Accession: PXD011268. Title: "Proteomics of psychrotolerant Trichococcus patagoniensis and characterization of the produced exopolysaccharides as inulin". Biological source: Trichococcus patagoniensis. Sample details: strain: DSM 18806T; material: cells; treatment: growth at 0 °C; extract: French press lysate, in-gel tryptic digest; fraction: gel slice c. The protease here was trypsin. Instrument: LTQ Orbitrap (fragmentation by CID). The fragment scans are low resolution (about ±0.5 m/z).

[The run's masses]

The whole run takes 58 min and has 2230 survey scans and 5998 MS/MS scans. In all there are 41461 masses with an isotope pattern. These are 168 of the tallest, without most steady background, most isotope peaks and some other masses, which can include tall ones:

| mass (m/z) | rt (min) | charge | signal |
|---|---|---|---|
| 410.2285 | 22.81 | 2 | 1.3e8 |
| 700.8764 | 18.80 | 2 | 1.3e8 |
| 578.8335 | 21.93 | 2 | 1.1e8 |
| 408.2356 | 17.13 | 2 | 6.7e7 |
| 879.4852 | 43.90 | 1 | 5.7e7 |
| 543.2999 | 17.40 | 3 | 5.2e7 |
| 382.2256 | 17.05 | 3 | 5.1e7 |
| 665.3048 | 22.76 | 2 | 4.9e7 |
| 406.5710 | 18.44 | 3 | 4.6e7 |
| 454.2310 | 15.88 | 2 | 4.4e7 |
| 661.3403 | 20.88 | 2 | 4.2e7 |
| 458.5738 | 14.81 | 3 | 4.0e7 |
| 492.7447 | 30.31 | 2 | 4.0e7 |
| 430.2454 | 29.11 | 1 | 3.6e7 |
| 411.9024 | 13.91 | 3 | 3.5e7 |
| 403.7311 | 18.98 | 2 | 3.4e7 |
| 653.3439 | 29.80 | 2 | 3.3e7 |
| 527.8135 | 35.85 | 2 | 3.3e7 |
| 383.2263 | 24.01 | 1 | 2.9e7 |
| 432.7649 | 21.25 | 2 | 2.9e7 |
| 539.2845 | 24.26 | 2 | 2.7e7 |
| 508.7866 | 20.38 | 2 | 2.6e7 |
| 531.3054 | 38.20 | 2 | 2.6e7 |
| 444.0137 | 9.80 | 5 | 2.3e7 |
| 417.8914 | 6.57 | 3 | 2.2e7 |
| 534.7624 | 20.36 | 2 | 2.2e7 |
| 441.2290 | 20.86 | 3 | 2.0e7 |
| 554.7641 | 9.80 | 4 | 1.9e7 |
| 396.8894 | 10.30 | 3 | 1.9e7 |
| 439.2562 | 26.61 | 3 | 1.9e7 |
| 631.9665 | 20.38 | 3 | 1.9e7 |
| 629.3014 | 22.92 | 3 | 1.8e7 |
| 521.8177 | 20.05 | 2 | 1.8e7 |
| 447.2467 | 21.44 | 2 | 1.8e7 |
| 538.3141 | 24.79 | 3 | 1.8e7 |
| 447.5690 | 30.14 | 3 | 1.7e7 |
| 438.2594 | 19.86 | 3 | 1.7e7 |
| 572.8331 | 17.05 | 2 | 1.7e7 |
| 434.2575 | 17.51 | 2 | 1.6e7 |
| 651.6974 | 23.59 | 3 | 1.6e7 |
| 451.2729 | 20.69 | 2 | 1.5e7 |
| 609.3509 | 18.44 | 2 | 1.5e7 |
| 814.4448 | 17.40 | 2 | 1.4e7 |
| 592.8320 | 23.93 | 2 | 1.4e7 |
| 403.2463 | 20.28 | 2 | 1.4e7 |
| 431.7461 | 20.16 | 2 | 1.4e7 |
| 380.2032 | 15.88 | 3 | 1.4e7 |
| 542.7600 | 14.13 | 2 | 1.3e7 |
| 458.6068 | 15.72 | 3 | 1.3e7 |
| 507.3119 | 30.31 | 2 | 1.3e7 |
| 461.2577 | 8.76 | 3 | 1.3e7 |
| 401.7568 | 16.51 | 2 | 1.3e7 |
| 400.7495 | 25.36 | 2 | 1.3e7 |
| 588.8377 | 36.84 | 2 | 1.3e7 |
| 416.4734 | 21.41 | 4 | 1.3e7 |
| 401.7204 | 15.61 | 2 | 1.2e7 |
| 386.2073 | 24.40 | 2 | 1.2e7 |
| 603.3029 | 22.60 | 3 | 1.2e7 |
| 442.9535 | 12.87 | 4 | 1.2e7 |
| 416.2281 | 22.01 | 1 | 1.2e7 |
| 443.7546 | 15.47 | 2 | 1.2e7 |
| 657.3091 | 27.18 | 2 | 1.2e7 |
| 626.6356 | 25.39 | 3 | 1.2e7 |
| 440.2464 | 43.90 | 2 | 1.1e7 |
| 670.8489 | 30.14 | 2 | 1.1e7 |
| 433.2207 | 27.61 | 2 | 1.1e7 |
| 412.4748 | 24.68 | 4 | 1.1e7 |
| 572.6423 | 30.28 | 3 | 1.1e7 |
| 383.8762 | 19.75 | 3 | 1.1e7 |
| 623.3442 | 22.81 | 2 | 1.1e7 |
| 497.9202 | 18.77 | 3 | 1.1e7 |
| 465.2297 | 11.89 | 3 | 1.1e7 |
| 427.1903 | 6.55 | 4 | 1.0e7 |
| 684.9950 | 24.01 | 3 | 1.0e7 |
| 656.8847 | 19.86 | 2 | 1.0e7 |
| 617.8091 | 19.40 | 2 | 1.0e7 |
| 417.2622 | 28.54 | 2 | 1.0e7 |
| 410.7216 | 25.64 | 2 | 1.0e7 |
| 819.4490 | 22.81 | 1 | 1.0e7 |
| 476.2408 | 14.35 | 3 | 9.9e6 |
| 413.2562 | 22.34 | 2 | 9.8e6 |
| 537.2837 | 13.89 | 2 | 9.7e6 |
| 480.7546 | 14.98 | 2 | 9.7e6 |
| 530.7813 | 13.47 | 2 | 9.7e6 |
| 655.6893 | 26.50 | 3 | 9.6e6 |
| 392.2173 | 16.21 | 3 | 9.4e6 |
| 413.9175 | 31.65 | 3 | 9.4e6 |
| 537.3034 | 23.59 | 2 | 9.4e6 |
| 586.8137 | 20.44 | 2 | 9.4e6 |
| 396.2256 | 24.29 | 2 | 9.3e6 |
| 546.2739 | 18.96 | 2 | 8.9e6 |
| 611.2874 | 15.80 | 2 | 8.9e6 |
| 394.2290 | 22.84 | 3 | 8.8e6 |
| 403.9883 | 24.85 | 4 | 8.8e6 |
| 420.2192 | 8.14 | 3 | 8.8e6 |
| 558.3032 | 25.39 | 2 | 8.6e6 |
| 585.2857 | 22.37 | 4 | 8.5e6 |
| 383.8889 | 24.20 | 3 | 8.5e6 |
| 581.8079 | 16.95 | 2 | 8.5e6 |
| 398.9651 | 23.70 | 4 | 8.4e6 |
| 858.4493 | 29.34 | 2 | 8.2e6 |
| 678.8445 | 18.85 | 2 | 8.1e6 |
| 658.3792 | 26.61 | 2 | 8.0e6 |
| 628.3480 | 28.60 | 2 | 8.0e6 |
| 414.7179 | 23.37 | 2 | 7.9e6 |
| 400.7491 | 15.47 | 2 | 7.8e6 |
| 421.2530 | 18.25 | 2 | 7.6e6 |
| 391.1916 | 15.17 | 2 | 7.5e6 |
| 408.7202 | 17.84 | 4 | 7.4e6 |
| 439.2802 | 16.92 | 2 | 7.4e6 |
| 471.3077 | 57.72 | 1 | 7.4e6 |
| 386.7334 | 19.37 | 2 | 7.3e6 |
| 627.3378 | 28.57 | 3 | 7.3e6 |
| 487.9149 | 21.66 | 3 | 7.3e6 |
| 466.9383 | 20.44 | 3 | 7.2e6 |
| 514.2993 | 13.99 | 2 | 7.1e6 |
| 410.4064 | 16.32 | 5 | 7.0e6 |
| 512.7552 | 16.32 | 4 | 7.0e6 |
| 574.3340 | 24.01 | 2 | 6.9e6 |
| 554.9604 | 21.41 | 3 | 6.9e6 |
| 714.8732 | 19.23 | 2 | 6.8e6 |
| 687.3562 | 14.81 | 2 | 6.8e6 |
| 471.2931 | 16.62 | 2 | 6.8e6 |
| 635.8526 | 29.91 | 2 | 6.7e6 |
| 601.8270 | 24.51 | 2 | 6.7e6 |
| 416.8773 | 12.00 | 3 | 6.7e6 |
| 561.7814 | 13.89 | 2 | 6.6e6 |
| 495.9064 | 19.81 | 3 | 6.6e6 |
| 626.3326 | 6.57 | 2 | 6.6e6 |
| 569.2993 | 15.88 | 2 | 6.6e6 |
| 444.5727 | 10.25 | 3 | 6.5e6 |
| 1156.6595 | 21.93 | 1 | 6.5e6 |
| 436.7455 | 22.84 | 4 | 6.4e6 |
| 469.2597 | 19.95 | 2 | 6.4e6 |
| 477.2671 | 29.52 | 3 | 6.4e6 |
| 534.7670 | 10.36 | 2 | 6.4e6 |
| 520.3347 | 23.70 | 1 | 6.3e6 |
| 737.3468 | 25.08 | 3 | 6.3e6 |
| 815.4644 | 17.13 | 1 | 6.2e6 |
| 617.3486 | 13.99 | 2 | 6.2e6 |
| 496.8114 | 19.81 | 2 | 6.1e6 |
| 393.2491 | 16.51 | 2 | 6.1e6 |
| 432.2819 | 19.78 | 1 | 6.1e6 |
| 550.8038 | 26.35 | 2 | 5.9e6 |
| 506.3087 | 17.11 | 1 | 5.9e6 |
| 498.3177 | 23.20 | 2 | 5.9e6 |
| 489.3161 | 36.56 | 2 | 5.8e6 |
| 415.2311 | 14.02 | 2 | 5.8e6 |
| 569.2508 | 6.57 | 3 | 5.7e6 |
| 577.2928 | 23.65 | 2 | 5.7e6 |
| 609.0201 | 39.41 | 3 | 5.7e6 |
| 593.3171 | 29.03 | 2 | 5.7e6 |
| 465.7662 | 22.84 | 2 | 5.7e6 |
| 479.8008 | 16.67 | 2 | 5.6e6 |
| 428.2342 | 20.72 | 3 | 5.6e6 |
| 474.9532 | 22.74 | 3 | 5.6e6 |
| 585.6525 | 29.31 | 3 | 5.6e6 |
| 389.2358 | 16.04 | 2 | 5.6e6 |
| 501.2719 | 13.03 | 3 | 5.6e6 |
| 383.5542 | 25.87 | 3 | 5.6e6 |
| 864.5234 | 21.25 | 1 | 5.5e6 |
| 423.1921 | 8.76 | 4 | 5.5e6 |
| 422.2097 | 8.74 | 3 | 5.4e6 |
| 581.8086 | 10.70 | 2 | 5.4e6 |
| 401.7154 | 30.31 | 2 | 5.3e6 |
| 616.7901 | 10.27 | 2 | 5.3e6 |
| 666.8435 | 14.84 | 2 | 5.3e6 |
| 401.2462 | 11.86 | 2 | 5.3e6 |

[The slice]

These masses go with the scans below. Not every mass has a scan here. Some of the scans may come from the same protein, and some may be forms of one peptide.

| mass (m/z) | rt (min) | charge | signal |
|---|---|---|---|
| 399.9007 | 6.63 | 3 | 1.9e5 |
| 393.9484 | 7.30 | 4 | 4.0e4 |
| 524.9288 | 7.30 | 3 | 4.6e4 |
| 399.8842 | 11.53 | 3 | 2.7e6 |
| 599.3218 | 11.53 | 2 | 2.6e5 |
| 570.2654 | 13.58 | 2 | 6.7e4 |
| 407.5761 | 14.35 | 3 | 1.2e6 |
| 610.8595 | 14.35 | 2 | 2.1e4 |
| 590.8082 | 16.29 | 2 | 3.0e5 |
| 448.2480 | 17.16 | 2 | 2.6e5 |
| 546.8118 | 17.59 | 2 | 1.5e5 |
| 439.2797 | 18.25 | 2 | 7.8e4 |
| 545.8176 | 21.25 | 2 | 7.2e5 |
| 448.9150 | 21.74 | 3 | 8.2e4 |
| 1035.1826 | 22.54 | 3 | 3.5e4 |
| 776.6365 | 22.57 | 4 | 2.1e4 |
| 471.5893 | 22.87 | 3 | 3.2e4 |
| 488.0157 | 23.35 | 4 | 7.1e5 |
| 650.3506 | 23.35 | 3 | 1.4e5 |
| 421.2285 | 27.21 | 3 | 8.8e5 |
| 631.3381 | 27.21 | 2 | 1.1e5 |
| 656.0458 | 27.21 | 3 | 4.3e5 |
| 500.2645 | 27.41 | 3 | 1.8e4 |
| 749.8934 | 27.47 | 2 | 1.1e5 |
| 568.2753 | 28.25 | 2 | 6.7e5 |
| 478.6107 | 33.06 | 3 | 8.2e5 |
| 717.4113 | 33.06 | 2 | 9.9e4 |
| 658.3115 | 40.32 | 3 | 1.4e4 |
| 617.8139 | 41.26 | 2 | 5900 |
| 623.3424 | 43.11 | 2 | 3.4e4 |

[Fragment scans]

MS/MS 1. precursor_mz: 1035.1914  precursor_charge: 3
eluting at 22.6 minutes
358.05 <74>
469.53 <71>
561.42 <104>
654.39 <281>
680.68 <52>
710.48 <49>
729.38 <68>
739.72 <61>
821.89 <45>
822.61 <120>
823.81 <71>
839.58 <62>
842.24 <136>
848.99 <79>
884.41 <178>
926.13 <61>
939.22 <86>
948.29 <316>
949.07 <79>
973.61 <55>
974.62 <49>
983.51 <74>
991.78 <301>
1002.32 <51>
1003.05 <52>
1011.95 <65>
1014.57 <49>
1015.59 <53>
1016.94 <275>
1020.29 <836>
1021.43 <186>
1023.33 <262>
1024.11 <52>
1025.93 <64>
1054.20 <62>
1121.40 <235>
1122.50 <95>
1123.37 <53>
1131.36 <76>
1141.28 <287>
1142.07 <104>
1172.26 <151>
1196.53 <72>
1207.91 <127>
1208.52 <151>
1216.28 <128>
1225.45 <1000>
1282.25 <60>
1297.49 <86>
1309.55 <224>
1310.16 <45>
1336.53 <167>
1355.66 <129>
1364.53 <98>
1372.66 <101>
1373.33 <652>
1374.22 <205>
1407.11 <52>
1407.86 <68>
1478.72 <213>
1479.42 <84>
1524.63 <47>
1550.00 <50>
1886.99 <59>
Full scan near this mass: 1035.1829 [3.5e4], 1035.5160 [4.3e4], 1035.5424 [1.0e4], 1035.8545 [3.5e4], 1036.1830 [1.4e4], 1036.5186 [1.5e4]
Interpreted peaks: 358.05 -> y3 +PNK, 654.39 -> y6 +PAQ, 822.61 -> y8 +PA, 1020.29 -> y10 +PT, 1121.40 -> y11 +T, 561.42 -> y11^2, 1208.52 -> y12 +S, 1336.53 -> y13 +Q, 1407.86 -> y14 +A, 1478.72 -> y15 +A, 739.72 -> y15^2, 1131.36 -> y23^2, 729.38 -> b6, 842.24 -> b7 +L, 939.22 -> b8 +P, 1196.53 -> b11 +ADA, 1297.49 -> b12 +T, 1524.63 -> b14 +VQ, 848.99 -> b16^2 +TA, 884.41 -> b17^2 +A, 948.29 -> b18^2 +Q, 991.78 -> b19^2 +S, 1141.28 -> b22^2 +TPT, 1225.45 -> b24^2 +PA, 1309.55 -> b26^2 +PA, 1373.33 -> b27^2 +Q, 1479.42 -> b29^2 +PN, 1002.32 -> y10-H2O, 1364.53 -> b27-H2O^2, 1021.43 -> y10 13C, 1122.50 -> y11 13C
Putative peptide: EANREELPADATVQTAAQSTPTPAPAQPNK [99%]
Source protein: Uncharacterized protein YutD (C8U37_112110, A0A2T5IJ31)

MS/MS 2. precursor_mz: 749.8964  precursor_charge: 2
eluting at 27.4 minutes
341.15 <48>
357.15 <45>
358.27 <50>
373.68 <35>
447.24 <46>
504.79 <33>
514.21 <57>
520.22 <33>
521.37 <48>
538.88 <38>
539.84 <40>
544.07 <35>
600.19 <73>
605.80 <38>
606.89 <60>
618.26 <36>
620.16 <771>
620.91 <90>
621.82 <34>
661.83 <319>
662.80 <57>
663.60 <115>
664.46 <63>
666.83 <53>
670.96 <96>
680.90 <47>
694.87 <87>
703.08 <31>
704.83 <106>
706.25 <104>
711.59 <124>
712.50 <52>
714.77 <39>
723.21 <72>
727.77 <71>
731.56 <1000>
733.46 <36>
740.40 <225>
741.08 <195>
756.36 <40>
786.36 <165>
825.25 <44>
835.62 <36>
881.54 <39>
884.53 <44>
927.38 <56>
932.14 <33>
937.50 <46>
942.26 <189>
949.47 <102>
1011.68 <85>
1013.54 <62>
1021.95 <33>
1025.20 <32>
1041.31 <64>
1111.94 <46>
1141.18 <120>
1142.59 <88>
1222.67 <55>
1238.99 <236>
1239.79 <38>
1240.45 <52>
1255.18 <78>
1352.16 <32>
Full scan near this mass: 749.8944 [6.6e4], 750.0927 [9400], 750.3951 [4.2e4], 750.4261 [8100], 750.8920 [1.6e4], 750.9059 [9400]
Interpreted peaks: 600.19 -> y5, 942.26 -> y8 +NDI, 1041.31 -> y9 +V, 1142.59 -> y10 +T, 620.16 -> y11^2 +P, 357.15 -> b4, 786.36 -> b8, 1141.18 -> b11 +IIE, 661.83 -> y12-H2O^2, 670.96 -> b7 or y12^2, 740.40 -> p-H2O^2
Putative peptide: GTTPTVNDIIENPK [99%]
Source protein: Lipoprotein (C8U37_11719, A0A2T5IF23)

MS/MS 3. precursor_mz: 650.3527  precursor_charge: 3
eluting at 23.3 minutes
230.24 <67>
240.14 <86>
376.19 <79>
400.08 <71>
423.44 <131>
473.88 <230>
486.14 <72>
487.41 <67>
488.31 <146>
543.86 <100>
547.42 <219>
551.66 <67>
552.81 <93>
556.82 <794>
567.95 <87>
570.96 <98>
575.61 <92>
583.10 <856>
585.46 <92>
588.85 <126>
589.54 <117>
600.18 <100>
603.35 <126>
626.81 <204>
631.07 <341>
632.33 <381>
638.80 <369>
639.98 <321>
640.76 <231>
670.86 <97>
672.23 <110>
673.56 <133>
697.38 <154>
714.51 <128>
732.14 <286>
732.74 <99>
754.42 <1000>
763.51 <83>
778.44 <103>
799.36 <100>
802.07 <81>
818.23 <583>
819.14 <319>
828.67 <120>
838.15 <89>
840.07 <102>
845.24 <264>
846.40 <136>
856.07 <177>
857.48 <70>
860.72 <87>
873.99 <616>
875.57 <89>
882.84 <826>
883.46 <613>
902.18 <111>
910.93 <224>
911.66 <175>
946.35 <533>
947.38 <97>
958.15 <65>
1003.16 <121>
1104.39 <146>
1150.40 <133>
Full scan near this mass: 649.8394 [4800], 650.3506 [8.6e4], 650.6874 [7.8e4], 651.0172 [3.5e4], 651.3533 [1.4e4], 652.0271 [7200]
Interpreted peaks: 376.19 -> y3 +TKK, 603.35 -> y5 +QV, 732.14 -> y6 +E, 845.24 -> y7 +L, 946.35 -> y8 +T, 473.88 -> y8^2, 547.42 -> y9^2 +F, 1150.40 -> y10 +G, 575.61 -> y10^2, 697.38 -> y12^2 +DQ, 754.42 -> y13^2 +N, 818.23 -> y14^2 +K, 882.84 -> y15^2 +E, 799.36 -> b7, 400.08 -> b7^2, 856.07 -> b8 +G, 1003.16 -> b9 +F, 1104.39 -> b10 +T, 552.81 -> b10^2, 673.56 -> b12^2 +LE, 902.18 -> b16^2, 600.18 -> b11-H2O^2, 828.67 -> b15-H2O^2, 838.15 -> b15^2 or b8-H2O, 846.40 -> y7 13C, 947.38 -> y8 13C
Putative peptide: AIEKNDQGFTLEQVTKK [99%]
Source protein: RNA polymerase sigma factor SigA (sigA, A0A2T5ILM1)

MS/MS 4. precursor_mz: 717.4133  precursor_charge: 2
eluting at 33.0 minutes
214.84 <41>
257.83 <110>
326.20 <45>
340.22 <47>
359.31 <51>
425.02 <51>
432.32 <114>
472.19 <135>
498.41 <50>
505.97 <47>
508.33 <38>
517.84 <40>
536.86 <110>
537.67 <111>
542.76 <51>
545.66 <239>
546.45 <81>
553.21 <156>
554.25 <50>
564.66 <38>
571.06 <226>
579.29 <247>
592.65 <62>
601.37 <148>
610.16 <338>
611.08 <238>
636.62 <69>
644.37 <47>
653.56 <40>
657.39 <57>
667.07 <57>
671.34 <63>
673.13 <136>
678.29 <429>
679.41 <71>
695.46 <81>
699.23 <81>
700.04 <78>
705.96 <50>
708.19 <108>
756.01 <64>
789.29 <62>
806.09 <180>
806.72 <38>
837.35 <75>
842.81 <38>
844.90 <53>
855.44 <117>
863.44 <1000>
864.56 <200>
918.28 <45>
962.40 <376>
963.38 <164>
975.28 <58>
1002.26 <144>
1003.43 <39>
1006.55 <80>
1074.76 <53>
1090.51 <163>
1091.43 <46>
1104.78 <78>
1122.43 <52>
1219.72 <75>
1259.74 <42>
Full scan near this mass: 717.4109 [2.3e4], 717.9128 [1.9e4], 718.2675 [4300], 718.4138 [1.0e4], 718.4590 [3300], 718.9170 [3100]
Interpreted peaks: 579.29 -> y5, 678.29 -> y6 +V, 863.44 -> y8 +GK, 962.40 -> y9 +V, 1090.51 -> y10 +Q, 545.66 -> y10^2, 1219.72 -> y11 +E, 472.19 -> b4, 571.06 -> b5 +V, 855.44 -> b8 +GKV, 1002.26 -> b9 +F, 1259.74 -> b12 +GVT, 789.29 -> y7-NH3, 536.86 -> y10-H2O^2, 601.37 -> y11-H2O^2, 326.20 -> b3-H2O, 553.21 -> b5-H2O, 837.35 -> b8-H2O, 432.32 -> y4 or y8^2, 610.16 -> y11^2 or b6-H2O, 708.19 -> p-H2O^2, 679.41 -> y6 13C, 864.56 -> y8 13C, 963.38 -> y9 13C, 1003.43 -> b9 13C, 1091.43 -> y10 13C
Putative peptide: TLEQVGKVFGVTR [99%]
Source protein: RNA polymerase sigma factor SigA (sigA, A0A2T5ILM1)

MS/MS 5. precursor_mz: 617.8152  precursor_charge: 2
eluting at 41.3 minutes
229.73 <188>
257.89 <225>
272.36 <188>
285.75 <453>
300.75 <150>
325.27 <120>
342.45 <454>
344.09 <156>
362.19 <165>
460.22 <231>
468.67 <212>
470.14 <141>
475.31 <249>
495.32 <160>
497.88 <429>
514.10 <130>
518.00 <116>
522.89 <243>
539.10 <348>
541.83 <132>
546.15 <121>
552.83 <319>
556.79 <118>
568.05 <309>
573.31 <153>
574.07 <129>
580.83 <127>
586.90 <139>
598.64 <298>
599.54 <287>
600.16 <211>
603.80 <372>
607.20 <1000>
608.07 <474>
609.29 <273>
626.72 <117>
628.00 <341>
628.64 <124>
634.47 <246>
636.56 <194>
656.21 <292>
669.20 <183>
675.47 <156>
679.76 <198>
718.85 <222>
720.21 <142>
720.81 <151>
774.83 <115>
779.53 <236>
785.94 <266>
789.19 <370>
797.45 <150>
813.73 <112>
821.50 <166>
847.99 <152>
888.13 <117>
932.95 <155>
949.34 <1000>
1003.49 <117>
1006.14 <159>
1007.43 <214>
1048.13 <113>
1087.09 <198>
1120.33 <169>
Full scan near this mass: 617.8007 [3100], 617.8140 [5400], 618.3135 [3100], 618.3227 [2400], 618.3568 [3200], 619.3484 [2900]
Interpreted peaks: 460.22 -> y4, 607.20 -> y5 +F, 720.21 -> y6 +I, 949.34 -> y8 +ND, 475.31 -> y8^2, 285.75 -> b2 +WV, 628.00 -> b5 +NDI, 1003.49 -> b8 +FLD, 608.07 -> y5 13C
Putative peptide: WVNDIFLDGR [99%]
Source protein: Bifunctional ligase/repressor BirA (birA, A0A2T5IAT5)

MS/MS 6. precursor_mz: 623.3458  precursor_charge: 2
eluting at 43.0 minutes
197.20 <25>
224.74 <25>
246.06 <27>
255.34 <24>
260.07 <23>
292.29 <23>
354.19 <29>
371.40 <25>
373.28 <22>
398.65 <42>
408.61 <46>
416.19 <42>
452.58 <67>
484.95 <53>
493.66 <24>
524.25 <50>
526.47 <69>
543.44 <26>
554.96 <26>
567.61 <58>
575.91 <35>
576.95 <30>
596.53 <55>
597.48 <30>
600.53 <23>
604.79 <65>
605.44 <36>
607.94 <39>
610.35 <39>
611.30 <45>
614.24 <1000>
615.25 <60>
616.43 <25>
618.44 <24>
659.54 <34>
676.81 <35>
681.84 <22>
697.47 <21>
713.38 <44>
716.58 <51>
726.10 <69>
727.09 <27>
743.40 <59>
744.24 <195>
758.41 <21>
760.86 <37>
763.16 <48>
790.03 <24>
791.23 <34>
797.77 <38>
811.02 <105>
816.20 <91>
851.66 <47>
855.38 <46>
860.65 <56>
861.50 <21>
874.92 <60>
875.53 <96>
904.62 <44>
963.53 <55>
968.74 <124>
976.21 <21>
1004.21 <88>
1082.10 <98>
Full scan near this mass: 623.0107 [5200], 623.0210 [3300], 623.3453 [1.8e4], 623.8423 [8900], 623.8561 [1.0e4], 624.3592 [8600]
Interpreted peaks: 260.07 -> y2 +LK, 373.28 -> y3 +L, 744.24 -> y6 +EEL, 875.53 -> y7 +M, 1004.21 -> y8 +E, 484.95 -> b4-NH3, 855.38 -> b7-H2O, 614.24 -> p-H2O^2
Putative peptide: QLEMEELLLK [99%]
Source protein: Cell division protein ZapA (C8U37_109130, A0A2T5IKL0)

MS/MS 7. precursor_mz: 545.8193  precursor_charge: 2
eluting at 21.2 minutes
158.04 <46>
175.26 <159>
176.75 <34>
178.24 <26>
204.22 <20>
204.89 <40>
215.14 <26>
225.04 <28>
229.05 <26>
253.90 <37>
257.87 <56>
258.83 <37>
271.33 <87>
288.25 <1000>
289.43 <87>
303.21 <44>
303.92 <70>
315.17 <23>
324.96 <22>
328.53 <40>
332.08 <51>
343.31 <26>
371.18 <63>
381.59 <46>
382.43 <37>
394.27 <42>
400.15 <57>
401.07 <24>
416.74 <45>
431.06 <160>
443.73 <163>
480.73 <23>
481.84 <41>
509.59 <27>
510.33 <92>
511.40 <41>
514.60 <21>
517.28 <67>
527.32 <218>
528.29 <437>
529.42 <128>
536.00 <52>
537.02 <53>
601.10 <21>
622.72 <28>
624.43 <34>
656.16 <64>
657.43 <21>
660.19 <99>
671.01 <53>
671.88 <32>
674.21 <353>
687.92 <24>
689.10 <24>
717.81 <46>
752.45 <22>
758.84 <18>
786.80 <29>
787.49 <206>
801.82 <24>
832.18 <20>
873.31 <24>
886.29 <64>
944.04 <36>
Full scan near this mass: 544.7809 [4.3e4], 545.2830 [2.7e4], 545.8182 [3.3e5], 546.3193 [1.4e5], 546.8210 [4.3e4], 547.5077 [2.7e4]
Interpreted peaks: 332.08 -> y3 +NAK, 431.06 -> y4 +V, 674.21 -> y6 +KD, 787.49 -> y7 +I, 886.29 -> y8 +V, 443.73 -> y8^2, 204.89 -> b2 +GF, 303.92 -> b3 +V, 660.19 -> b6 +IKD, 873.31 -> b8 +VN, 656.16 -> y6-H2O, 527.32 -> b5-H2O
Putative peptide: GFVIKDVNAK [99%]
Source protein: Uncharacterized protein YutD (C8U37_112110, A0A2T5IJ31)

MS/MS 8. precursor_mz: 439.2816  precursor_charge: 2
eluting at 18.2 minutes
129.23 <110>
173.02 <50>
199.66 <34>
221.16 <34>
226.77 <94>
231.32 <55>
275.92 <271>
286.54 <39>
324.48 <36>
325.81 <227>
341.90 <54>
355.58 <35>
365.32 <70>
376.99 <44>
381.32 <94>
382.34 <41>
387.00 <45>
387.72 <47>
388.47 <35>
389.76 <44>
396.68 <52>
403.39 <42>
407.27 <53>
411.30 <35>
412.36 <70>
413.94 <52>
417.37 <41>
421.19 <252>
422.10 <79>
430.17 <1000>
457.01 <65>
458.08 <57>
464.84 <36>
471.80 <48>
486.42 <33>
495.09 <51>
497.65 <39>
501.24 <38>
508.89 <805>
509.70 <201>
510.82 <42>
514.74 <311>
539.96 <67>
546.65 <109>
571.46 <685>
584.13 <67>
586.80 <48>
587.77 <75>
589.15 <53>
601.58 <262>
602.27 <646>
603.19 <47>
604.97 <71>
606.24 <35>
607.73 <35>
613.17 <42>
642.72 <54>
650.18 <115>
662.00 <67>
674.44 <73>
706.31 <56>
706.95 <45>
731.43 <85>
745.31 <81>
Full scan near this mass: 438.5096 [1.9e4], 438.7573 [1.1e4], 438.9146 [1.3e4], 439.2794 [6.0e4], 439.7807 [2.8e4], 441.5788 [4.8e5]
Interpreted peaks: 501.24 -> y5, 602.27 -> y6 +T, 275.92 -> b2 +FK, 674.44 -> b6, 731.43 -> b7 +G, 430.17 -> p-H2O^2
Putative peptide: FKTIIAGK [99%]
Source protein: Cell division protein ZapA (C8U37_109130, A0A2T5IKL0)

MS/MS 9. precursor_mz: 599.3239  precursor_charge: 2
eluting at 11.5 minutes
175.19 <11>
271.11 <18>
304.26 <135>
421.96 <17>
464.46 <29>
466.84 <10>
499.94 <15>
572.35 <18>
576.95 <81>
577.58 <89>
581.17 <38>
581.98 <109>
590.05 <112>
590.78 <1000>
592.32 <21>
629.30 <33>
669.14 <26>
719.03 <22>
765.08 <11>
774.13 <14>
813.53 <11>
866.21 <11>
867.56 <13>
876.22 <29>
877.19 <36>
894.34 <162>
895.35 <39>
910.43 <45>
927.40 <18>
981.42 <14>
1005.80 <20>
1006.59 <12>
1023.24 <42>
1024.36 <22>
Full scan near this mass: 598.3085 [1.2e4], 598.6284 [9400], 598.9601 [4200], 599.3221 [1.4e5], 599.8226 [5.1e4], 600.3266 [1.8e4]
Interpreted peaks: 304.26 -> y2 +ER, 464.46 -> y8^2, 894.34 -> b9, 1023.24 -> b10 +E, 629.30 -> y5-NH3, 910.43 -> y8-NH3, 592.32 -> b7-NH3, 876.22 -> b9-H2O, 877.19 -> b9-NH3, 581.17 -> a7, 590.05 -> p-H2O^2, 895.35 -> b9 13C, 1024.36 -> b10 13C
Putative peptide: QAAPALGREER [99%]
Source protein: Cell division protein ZapA (C8U37_109130, A0A2T5IKL0)

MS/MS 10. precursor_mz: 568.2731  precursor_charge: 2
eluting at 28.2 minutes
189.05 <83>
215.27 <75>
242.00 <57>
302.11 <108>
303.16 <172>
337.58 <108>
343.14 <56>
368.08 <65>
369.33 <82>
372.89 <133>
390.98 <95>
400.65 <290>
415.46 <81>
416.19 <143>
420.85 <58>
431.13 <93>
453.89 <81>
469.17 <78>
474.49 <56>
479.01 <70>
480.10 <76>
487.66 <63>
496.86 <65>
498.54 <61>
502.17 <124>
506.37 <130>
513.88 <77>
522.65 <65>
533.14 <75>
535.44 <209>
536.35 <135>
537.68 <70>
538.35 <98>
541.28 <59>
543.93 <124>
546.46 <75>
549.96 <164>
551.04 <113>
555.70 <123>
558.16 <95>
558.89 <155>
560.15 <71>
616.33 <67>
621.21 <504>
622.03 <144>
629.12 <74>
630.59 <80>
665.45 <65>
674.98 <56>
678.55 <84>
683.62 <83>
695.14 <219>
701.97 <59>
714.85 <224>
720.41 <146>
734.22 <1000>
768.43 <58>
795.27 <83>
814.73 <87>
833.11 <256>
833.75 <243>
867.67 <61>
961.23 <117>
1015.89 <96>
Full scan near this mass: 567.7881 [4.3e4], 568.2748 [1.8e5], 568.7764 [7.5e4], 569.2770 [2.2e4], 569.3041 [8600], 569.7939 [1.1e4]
Interpreted peaks: 303.16 -> y3 +AGR, 416.19 -> y4 +L, 616.33 -> y6 +EA, 720.41 -> b7, 961.23 -> b10 +LAG, 431.13 -> b4-H2O, 502.17 -> b5-H2O, 621.21 -> a6
Putative peptide: EGFDAEALAGR [90%]
Source protein: Uncharacterized protein YutD (C8U37_112110, A0A2T5IJ31)

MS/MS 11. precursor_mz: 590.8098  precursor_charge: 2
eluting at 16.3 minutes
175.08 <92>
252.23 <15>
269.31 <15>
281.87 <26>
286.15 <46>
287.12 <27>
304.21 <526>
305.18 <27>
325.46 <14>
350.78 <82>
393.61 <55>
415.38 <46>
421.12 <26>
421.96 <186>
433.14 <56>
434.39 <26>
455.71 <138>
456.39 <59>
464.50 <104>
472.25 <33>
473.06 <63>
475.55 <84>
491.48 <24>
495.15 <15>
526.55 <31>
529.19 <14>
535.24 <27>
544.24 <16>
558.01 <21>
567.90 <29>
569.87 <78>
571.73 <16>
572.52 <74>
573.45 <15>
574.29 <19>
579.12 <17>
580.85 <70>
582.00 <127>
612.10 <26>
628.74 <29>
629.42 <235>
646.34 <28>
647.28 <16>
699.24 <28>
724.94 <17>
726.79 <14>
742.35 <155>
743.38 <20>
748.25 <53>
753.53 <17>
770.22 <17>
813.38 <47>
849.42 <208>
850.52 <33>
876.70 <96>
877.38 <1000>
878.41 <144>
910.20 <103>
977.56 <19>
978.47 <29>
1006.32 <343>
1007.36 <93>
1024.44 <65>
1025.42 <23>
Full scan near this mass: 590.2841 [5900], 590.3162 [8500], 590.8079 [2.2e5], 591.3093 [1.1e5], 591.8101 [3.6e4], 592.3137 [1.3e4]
Relative to scan 9, this peptide measures about 17.03 Da lighter. The peaks in common include scan 9's y2 and y8^2. Shifted by that mass: that scan's b9 to 877.38, b10 to 1006.32.
Interpreted peaks: 175.08 -> y1 +R, 304.21 -> y2 +E, 433.14 -> y3 +E, 646.34 -> y5 +GR, 464.50 -> y8^2 +PAL, 421.96 -> b5, 535.24 -> b6 +L, 748.25 -> b8 +GR, 877.38 -> b9 +E, 1006.32 -> b10 +E, 286.15 -> y2-H2O, 742.35 -> y6-NH3, 813.38 -> y7-NH3, 849.42 -> a9, 978.47 -> a10, 582.00 -> p-H2O^2, 647.28 -> y5 13C, 743.38 -> y6-NH3 13C, 878.41 -> b9 13C, 1007.36 -> b10 13C
Putative peptide: [Gln->pyro-Glu]-QAAPALGREER [99%]
Source protein: Cell division protein ZapA (C8U37_109130, A0A2T5IKL0)

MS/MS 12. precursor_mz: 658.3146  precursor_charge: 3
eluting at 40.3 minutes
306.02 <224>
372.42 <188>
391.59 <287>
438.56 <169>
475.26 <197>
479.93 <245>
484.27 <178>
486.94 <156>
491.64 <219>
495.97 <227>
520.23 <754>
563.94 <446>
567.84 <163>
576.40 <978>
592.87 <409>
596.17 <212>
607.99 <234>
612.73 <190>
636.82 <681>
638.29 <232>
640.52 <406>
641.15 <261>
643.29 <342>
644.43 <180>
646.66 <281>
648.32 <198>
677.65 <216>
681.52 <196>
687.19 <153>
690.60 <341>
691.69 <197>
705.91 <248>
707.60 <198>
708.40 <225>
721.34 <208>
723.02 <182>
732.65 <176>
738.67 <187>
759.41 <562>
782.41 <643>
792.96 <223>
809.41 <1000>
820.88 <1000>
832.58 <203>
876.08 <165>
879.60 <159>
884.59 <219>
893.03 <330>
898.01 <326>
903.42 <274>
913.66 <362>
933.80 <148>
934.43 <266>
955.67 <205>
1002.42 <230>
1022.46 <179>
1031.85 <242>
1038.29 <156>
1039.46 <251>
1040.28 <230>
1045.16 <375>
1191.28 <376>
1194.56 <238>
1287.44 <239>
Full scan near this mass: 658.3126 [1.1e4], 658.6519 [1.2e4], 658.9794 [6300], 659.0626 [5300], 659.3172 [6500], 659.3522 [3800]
Interpreted peaks: 306.02 -> y5^2, 782.41 -> y7 +GN, 391.59 -> y7^2, 520.23 -> y9^2 +QE, 576.40 -> y10^2 +I, 690.60 -> y12^2 +DL, 820.88 -> y14^2 +FL, 884.59 -> y15^2 +Q, 934.43 -> b8, 1191.28 -> b10 +QE, 596.17 -> b10^2, 832.58 -> b15^2, 913.66 -> b16^2 +M[Dioxidation], 479.93 -> y4 or b4, 592.87 -> b5 or y5-H2O, 681.52 -> b12^2 or y12-H2O^2
Putative peptide: GM[Oxidation]QFLDLIQEGNMGLM[Dioxidation]K [75%] / GM[Oxidation]QFLDLIQEGNM[Dioxidation]GLMK [10%]
Source protein: RNA polymerase sigma factor SigA (sigA, A0A2T5ILM1)

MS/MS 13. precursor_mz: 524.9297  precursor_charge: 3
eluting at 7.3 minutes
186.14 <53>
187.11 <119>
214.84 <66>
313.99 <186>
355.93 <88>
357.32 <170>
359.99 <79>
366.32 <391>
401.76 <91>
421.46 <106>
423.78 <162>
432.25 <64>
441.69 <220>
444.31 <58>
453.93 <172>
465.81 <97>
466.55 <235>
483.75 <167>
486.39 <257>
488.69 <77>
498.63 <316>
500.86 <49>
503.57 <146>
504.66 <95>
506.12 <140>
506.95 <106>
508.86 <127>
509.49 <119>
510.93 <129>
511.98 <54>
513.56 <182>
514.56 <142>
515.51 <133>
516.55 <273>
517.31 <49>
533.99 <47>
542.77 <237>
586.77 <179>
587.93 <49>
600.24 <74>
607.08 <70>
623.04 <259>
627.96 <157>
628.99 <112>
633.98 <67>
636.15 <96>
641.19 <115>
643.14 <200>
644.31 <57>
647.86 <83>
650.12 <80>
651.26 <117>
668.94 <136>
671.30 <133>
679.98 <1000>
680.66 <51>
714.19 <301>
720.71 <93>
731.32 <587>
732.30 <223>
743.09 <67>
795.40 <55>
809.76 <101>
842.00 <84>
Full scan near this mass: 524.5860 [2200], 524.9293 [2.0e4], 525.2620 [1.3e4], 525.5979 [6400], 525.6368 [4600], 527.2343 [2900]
Interpreted peaks: 731.32 -> y6, 366.32 -> y6^2, 465.81 -> y8^2 +AQ, 623.04 -> y11^2 +AKD, 679.98 -> y12^2 +N, 214.84 -> b2 +DV, 643.14 -> b6, 714.19 -> b7 or b13^2, 644.31 -> b6 13C, 732.30 -> y6 13C
Putative peptide: DVNAKDAQPM[Oxidation]DKPK [95%]
Source protein: Uncharacterized protein YutD (C8U37_112110, A0A2T5IJ31)

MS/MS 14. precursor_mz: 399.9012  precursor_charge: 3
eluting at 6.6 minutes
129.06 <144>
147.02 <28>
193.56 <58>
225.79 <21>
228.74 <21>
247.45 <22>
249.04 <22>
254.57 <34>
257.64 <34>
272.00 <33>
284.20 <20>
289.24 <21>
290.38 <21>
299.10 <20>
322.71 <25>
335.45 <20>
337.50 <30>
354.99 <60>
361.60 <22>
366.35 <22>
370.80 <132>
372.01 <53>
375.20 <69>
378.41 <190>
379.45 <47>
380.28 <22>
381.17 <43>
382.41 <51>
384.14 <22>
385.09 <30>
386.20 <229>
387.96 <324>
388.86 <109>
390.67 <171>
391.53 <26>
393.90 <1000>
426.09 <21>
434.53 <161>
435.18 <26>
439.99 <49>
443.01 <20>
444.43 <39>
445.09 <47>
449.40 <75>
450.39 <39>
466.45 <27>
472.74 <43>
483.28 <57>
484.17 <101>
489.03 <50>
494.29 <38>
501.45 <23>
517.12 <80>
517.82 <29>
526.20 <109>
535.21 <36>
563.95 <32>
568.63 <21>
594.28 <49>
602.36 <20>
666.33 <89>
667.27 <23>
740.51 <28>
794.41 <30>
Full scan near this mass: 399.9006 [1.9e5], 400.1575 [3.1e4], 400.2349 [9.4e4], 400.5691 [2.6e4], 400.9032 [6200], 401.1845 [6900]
Interpreted peaks: 147.02 -> y1 +K, 289.24 -> y3 +AA, 386.20 -> y4 +P, 740.51 -> y7 +PEK, 370.80 -> y7^2, 434.53 -> y8^2 +K, 484.17 -> y9^2 +V, 129.06 -> y1-H2O, 666.33 -> b6-H2O, 393.90 -> p-H2O^3, 667.27 -> b6-H2O 13C
Putative peptide: ETVKPEKPAAK [99%]
Source protein: RNA polymerase sigma factor SigA (sigA, A0A2T5ILM1)

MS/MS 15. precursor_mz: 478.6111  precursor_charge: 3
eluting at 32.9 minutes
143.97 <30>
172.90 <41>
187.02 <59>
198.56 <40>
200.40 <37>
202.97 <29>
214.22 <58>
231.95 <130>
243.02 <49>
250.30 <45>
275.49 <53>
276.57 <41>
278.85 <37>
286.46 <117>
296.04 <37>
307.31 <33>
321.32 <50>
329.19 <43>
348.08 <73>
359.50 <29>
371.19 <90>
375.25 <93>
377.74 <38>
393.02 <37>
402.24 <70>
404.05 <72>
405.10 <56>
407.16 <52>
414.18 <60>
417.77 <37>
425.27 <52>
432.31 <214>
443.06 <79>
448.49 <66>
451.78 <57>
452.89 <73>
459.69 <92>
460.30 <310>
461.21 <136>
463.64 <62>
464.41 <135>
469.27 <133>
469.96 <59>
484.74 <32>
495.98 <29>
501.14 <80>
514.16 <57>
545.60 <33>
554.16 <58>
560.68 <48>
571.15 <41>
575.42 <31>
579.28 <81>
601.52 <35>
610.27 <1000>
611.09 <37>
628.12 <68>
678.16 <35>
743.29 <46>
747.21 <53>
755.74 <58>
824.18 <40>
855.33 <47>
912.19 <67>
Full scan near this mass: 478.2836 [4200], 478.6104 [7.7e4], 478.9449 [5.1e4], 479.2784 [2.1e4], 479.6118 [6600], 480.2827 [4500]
Interpreted peaks: 375.25 -> y3 +VTR, 579.28 -> y5 +FG, 610.27 -> y11^2, 286.46 -> b5^2, 432.31 -> y4 or y8^2
Putative peptide: TLEQVGKVFGVTR [98%]
Source protein: RNA polymerase sigma factor SigA (sigA, A0A2T5ILM1)

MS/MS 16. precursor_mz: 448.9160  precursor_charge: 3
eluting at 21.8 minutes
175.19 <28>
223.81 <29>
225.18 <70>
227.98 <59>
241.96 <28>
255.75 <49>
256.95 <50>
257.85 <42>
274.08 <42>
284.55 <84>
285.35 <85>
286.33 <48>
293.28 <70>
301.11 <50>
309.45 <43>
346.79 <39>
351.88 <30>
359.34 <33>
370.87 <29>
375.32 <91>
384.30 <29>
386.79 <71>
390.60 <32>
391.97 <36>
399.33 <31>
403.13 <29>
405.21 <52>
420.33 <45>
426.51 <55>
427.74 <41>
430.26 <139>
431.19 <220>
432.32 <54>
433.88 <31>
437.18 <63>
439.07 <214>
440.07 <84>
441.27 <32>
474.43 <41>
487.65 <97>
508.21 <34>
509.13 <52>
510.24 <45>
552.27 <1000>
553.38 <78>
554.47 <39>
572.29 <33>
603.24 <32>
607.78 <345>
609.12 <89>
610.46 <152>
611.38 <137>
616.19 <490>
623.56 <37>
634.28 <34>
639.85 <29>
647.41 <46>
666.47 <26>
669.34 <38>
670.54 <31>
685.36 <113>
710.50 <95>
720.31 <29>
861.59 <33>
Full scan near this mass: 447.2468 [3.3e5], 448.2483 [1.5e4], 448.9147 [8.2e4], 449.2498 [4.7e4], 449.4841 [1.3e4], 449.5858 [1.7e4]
Interpreted peaks: none
Putative peptide: unassigned

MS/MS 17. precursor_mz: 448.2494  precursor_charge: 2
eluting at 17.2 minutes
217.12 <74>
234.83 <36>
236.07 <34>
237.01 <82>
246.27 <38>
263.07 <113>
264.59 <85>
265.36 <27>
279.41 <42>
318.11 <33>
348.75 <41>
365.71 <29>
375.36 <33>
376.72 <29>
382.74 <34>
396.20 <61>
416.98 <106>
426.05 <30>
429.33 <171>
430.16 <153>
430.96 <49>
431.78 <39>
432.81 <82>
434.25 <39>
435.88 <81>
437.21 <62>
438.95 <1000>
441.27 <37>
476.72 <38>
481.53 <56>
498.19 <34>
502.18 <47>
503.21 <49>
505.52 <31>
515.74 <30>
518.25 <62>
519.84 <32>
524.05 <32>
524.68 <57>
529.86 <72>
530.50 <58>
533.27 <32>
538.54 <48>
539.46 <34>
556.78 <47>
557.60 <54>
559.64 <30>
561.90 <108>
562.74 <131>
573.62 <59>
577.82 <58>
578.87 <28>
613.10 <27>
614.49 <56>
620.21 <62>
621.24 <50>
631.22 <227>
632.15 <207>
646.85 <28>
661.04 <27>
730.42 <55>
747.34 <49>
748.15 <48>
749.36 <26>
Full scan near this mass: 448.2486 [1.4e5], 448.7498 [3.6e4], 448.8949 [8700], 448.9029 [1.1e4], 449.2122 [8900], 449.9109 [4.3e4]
Interpreted peaks: 416.98 -> y4, 631.22 -> y6 +TI, 613.10 -> y6-H2O, 237.01 -> a2, 438.95 -> p-H2O^2
Putative peptide: TYTIVGNK [95%]
Source protein: Cell division protein ZapA (C8U37_109130, A0A2T5IKL0)

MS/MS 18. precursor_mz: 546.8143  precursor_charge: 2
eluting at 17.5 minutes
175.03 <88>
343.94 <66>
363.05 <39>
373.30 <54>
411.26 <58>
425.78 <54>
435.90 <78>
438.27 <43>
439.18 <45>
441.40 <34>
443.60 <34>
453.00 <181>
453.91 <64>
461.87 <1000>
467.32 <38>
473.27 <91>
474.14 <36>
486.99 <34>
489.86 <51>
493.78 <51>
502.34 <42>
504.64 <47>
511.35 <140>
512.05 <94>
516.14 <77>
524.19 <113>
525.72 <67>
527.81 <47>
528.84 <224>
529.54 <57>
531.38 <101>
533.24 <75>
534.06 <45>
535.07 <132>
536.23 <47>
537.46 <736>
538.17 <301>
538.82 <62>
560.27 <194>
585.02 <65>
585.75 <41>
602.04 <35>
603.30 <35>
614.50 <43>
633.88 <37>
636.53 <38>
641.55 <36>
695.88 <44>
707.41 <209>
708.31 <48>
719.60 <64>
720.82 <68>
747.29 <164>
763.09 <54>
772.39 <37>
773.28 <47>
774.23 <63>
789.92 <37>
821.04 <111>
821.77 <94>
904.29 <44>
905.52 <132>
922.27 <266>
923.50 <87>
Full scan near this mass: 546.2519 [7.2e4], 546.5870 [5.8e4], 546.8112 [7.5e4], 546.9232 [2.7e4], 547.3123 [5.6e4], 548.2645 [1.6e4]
Interpreted peaks: 175.03 -> y1 +R, 473.27 -> y4 +GIK, 560.27 -> y5 +S, 707.41 -> y6 +F, 461.87 -> y8^2 +TN, 511.35 -> y9^2 +V, 533.24 -> b5, 905.52 -> y8-NH3, 516.14 -> b5-NH3, 603.30 -> b6-NH3, 772.39 -> b8-H2O, 773.28 -> b8-NH3, 537.46 -> p-H2O^2, 474.14 -> y4 13C, 708.31 -> y6 13C
Putative peptide: AVTNFSGIKR [99%]
Source protein: Cell division protein ZapA (C8U37_109130, A0A2T5IKL0)

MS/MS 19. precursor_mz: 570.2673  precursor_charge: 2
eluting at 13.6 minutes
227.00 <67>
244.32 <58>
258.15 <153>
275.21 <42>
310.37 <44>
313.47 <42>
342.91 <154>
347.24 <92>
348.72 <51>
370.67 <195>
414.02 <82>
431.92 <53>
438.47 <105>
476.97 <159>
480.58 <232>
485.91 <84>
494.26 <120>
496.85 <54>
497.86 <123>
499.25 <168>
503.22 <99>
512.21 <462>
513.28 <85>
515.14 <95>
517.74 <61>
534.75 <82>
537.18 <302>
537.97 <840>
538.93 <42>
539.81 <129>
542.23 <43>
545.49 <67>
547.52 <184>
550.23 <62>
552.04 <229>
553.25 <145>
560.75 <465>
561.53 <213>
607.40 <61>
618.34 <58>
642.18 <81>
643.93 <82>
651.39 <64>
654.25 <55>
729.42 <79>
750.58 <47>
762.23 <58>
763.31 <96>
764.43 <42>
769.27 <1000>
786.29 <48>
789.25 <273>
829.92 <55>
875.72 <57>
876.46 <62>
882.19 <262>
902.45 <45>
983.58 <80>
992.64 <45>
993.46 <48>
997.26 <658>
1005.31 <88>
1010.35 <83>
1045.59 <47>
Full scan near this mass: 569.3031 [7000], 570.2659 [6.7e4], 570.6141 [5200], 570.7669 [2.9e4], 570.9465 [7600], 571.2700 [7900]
Interpreted peaks: 654.25 -> y5, 769.27 -> y6 +D, 882.19 -> y7 +I, 997.26 -> y8 +D, 499.25 -> y8^2, 534.75 -> y9^2 +A, 258.15 -> b3 +AAD, 485.91 -> b5 +ID, 342.91 -> a4
Putative peptide: AADIDNETYK [99%]
Source protein: Lipoprotein (C8U37_11719, A0A2T5IF23)

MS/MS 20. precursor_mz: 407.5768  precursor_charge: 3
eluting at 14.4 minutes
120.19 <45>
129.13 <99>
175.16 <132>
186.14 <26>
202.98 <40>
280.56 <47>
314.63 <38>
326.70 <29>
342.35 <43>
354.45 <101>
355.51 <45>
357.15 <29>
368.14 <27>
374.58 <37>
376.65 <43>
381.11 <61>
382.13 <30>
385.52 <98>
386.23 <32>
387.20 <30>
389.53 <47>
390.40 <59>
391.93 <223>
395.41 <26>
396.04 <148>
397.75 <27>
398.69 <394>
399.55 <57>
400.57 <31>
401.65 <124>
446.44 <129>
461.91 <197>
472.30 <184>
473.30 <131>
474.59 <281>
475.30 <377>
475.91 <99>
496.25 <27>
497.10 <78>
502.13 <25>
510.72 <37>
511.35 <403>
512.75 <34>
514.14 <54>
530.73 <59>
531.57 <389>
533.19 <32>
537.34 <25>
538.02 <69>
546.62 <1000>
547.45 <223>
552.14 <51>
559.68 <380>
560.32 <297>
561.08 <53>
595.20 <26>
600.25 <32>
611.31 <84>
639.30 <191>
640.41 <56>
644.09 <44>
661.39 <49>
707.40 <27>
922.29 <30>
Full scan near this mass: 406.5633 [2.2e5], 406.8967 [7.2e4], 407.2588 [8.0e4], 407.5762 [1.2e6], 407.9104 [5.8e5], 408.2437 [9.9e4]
Against scan 18, the neutral mass is about 128.09 Da heavier. Recurring here: scan 18's y1, y5, y6, y8^2 and y9^2. Moved by the same mass: scan 18's b5 to 661.39 (b6 here).
Interpreted peaks: 175.16 -> y1 +R, 560.32 -> y5, 707.40 -> y6 +F, 354.45 -> y6^2, 461.91 -> y8^2 +TN, 511.35 -> y9^2 +V, 546.62 -> y10^2 +A, 514.14 -> b5, 661.39 -> b6 +F, 401.65 -> p-H2O^3, 120.19 -> immonium F
Putative peptide: KAVTNFSGIKR [99%]
Source protein: Cell division protein ZapA (C8U37_109130, A0A2T5IKL0)

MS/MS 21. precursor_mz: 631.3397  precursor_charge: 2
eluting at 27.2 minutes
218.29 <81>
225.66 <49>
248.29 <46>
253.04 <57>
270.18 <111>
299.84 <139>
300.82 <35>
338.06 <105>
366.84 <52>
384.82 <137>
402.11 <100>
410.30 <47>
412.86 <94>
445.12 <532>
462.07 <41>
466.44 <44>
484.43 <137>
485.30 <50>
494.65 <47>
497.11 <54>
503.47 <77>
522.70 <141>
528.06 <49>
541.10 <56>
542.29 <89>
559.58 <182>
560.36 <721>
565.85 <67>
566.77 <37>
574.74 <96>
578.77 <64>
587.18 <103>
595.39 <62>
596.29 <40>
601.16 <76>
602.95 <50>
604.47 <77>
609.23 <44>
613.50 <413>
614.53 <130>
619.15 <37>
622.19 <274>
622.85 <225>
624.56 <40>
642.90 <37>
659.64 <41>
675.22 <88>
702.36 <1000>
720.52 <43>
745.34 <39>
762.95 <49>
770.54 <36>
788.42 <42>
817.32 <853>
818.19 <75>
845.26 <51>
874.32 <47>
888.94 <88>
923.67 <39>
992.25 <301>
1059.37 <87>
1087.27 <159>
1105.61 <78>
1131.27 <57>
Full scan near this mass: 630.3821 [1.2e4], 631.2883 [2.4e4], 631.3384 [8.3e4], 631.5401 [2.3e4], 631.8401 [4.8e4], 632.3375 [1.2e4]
Interpreted peaks: 445.12 -> y4, 560.36 -> y5 +D, 675.22 -> y6 +D, 338.06 -> y6^2, 788.42 -> y7 +L, 845.26 -> y8 +G, 992.25 -> y9 +F, 574.74 -> y10^2 +R, 270.18 -> b2 +LR, 587.18 -> b5 +FGL, 702.36 -> b6 +D, 817.32 -> b7 +D, 874.32 -> b8 +G, 1087.27 -> b10 +NV, 542.29 -> y5-H2O, 253.04 -> b2-NH3, 1059.37 -> a10, 622.19 -> p-H2O^2, 818.19 -> b7 13C
Putative peptide: LRFGLDDGNVR [99%]
Source protein: RNA polymerase sigma factor SigA (sigA, A0A2T5ILM1)

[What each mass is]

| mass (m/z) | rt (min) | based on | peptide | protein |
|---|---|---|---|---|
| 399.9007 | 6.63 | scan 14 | ETVKPEKPAAK | sigA |
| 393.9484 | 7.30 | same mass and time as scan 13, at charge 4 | DVNAKDAQPM[Oxidation]DKPK | Uncharacterized protein YutD (A0A2T5IJ31) |
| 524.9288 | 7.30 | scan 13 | DVNAKDAQPM[Oxidation]DKPK | Uncharacterized protein YutD (A0A2T5IJ31) |
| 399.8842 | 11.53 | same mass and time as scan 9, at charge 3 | QAAPALGREER | Cell division protein ZapA (A0A2T5IKL0) |
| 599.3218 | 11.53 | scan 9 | QAAPALGREER | Cell division protein ZapA (A0A2T5IKL0) |
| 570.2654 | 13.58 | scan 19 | AADIDNETYK | Lipoprotein (A0A2T5IF23) |
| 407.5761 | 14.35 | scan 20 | KAVTNFSGIKR | Cell division protein ZapA (A0A2T5IKL0) |
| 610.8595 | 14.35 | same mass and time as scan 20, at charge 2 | KAVTNFSGIKR | Cell division protein ZapA (A0A2T5IKL0) |
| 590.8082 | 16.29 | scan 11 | [Gln->pyro-Glu]-QAAPALGREER | Cell division protein ZapA (A0A2T5IKL0) |
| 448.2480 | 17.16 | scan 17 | TYTIVGNK | Cell division protein ZapA (A0A2T5IKL0) |
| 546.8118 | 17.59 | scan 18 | AVTNFSGIKR | Cell division protein ZapA (A0A2T5IKL0) |
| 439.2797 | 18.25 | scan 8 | FKTIIAGK | Cell division protein ZapA (A0A2T5IKL0) |
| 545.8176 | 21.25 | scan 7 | GFVIKDVNAK | Uncharacterized protein YutD (A0A2T5IJ31) |
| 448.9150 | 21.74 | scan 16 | unlabelled | - |
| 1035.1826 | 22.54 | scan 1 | EANREELPADATVQTAAQSTPTPAPAQPNK | Uncharacterized protein YutD (A0A2T5IJ31) |
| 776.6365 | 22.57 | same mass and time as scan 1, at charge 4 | EANREELPADATVQTAAQSTPTPAPAQPNK | Uncharacterized protein YutD (A0A2T5IJ31) |
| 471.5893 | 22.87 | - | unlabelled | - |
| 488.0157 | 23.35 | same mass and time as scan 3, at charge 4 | AIEKNDQGFTLEQVTKK | sigA |
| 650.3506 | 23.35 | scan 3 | AIEKNDQGFTLEQVTKK | sigA |
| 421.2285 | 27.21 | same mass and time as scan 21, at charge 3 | LRFGLDDGNVR | sigA |
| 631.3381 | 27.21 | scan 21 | LRFGLDDGNVR | sigA |
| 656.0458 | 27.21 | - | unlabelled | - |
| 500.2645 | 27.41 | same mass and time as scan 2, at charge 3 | GTTPTVNDIIENPK | Lipoprotein (A0A2T5IF23) |
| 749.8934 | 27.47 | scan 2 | GTTPTVNDIIENPK | Lipoprotein (A0A2T5IF23) |
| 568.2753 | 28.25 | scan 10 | EGFDAEALAGR | Uncharacterized protein YutD (A0A2T5IJ31) |
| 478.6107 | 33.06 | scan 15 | TLEQVGKVFGVTR | sigA |
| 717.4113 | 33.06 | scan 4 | TLEQVGKVFGVTR | sigA |
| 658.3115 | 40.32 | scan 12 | GM[Oxidation]QFLDLIQEGNMGLM[Dioxidation]K (site uncertain) | sigA |
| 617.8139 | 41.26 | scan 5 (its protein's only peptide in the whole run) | WVNDIFLDGR | birA (rests on one peptide) |
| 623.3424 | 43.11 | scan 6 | QLEMEELLLK | Cell division protein ZapA (A0A2T5IKL0) |

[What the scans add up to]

- Scans 1, 7, 10 and 13: 4 peptides of Uncharacterized protein YutD (C8U37_112110, A0A2T5IJ31). These scans cover residues 63-73, 155-184 and 202-220 of its 241 residues.
- Scans 2 and 19: 2 peptides of Lipoprotein (C8U37_11719, A0A2T5IF23). These scans cover residues 170-183 and 246-255 of its 284 residues.
- Scans 3, 4, 12, 14, 15 and 21: 5 peptides of RNA polymerase sigma factor SigA (sigA, A0A2T5ILM1). These scans cover residues 2-18, 78-88, 163-179 and 326-349 of its 377 residues.
- Scans 6, 8, 9, 11, 17, 18 and 20: 6 peptides of Cell division protein ZapA (C8U37_109130, A0A2T5IKL0). These scans cover residues 8-23, 44-54, 70-79 and 169-179 of its 262 residues.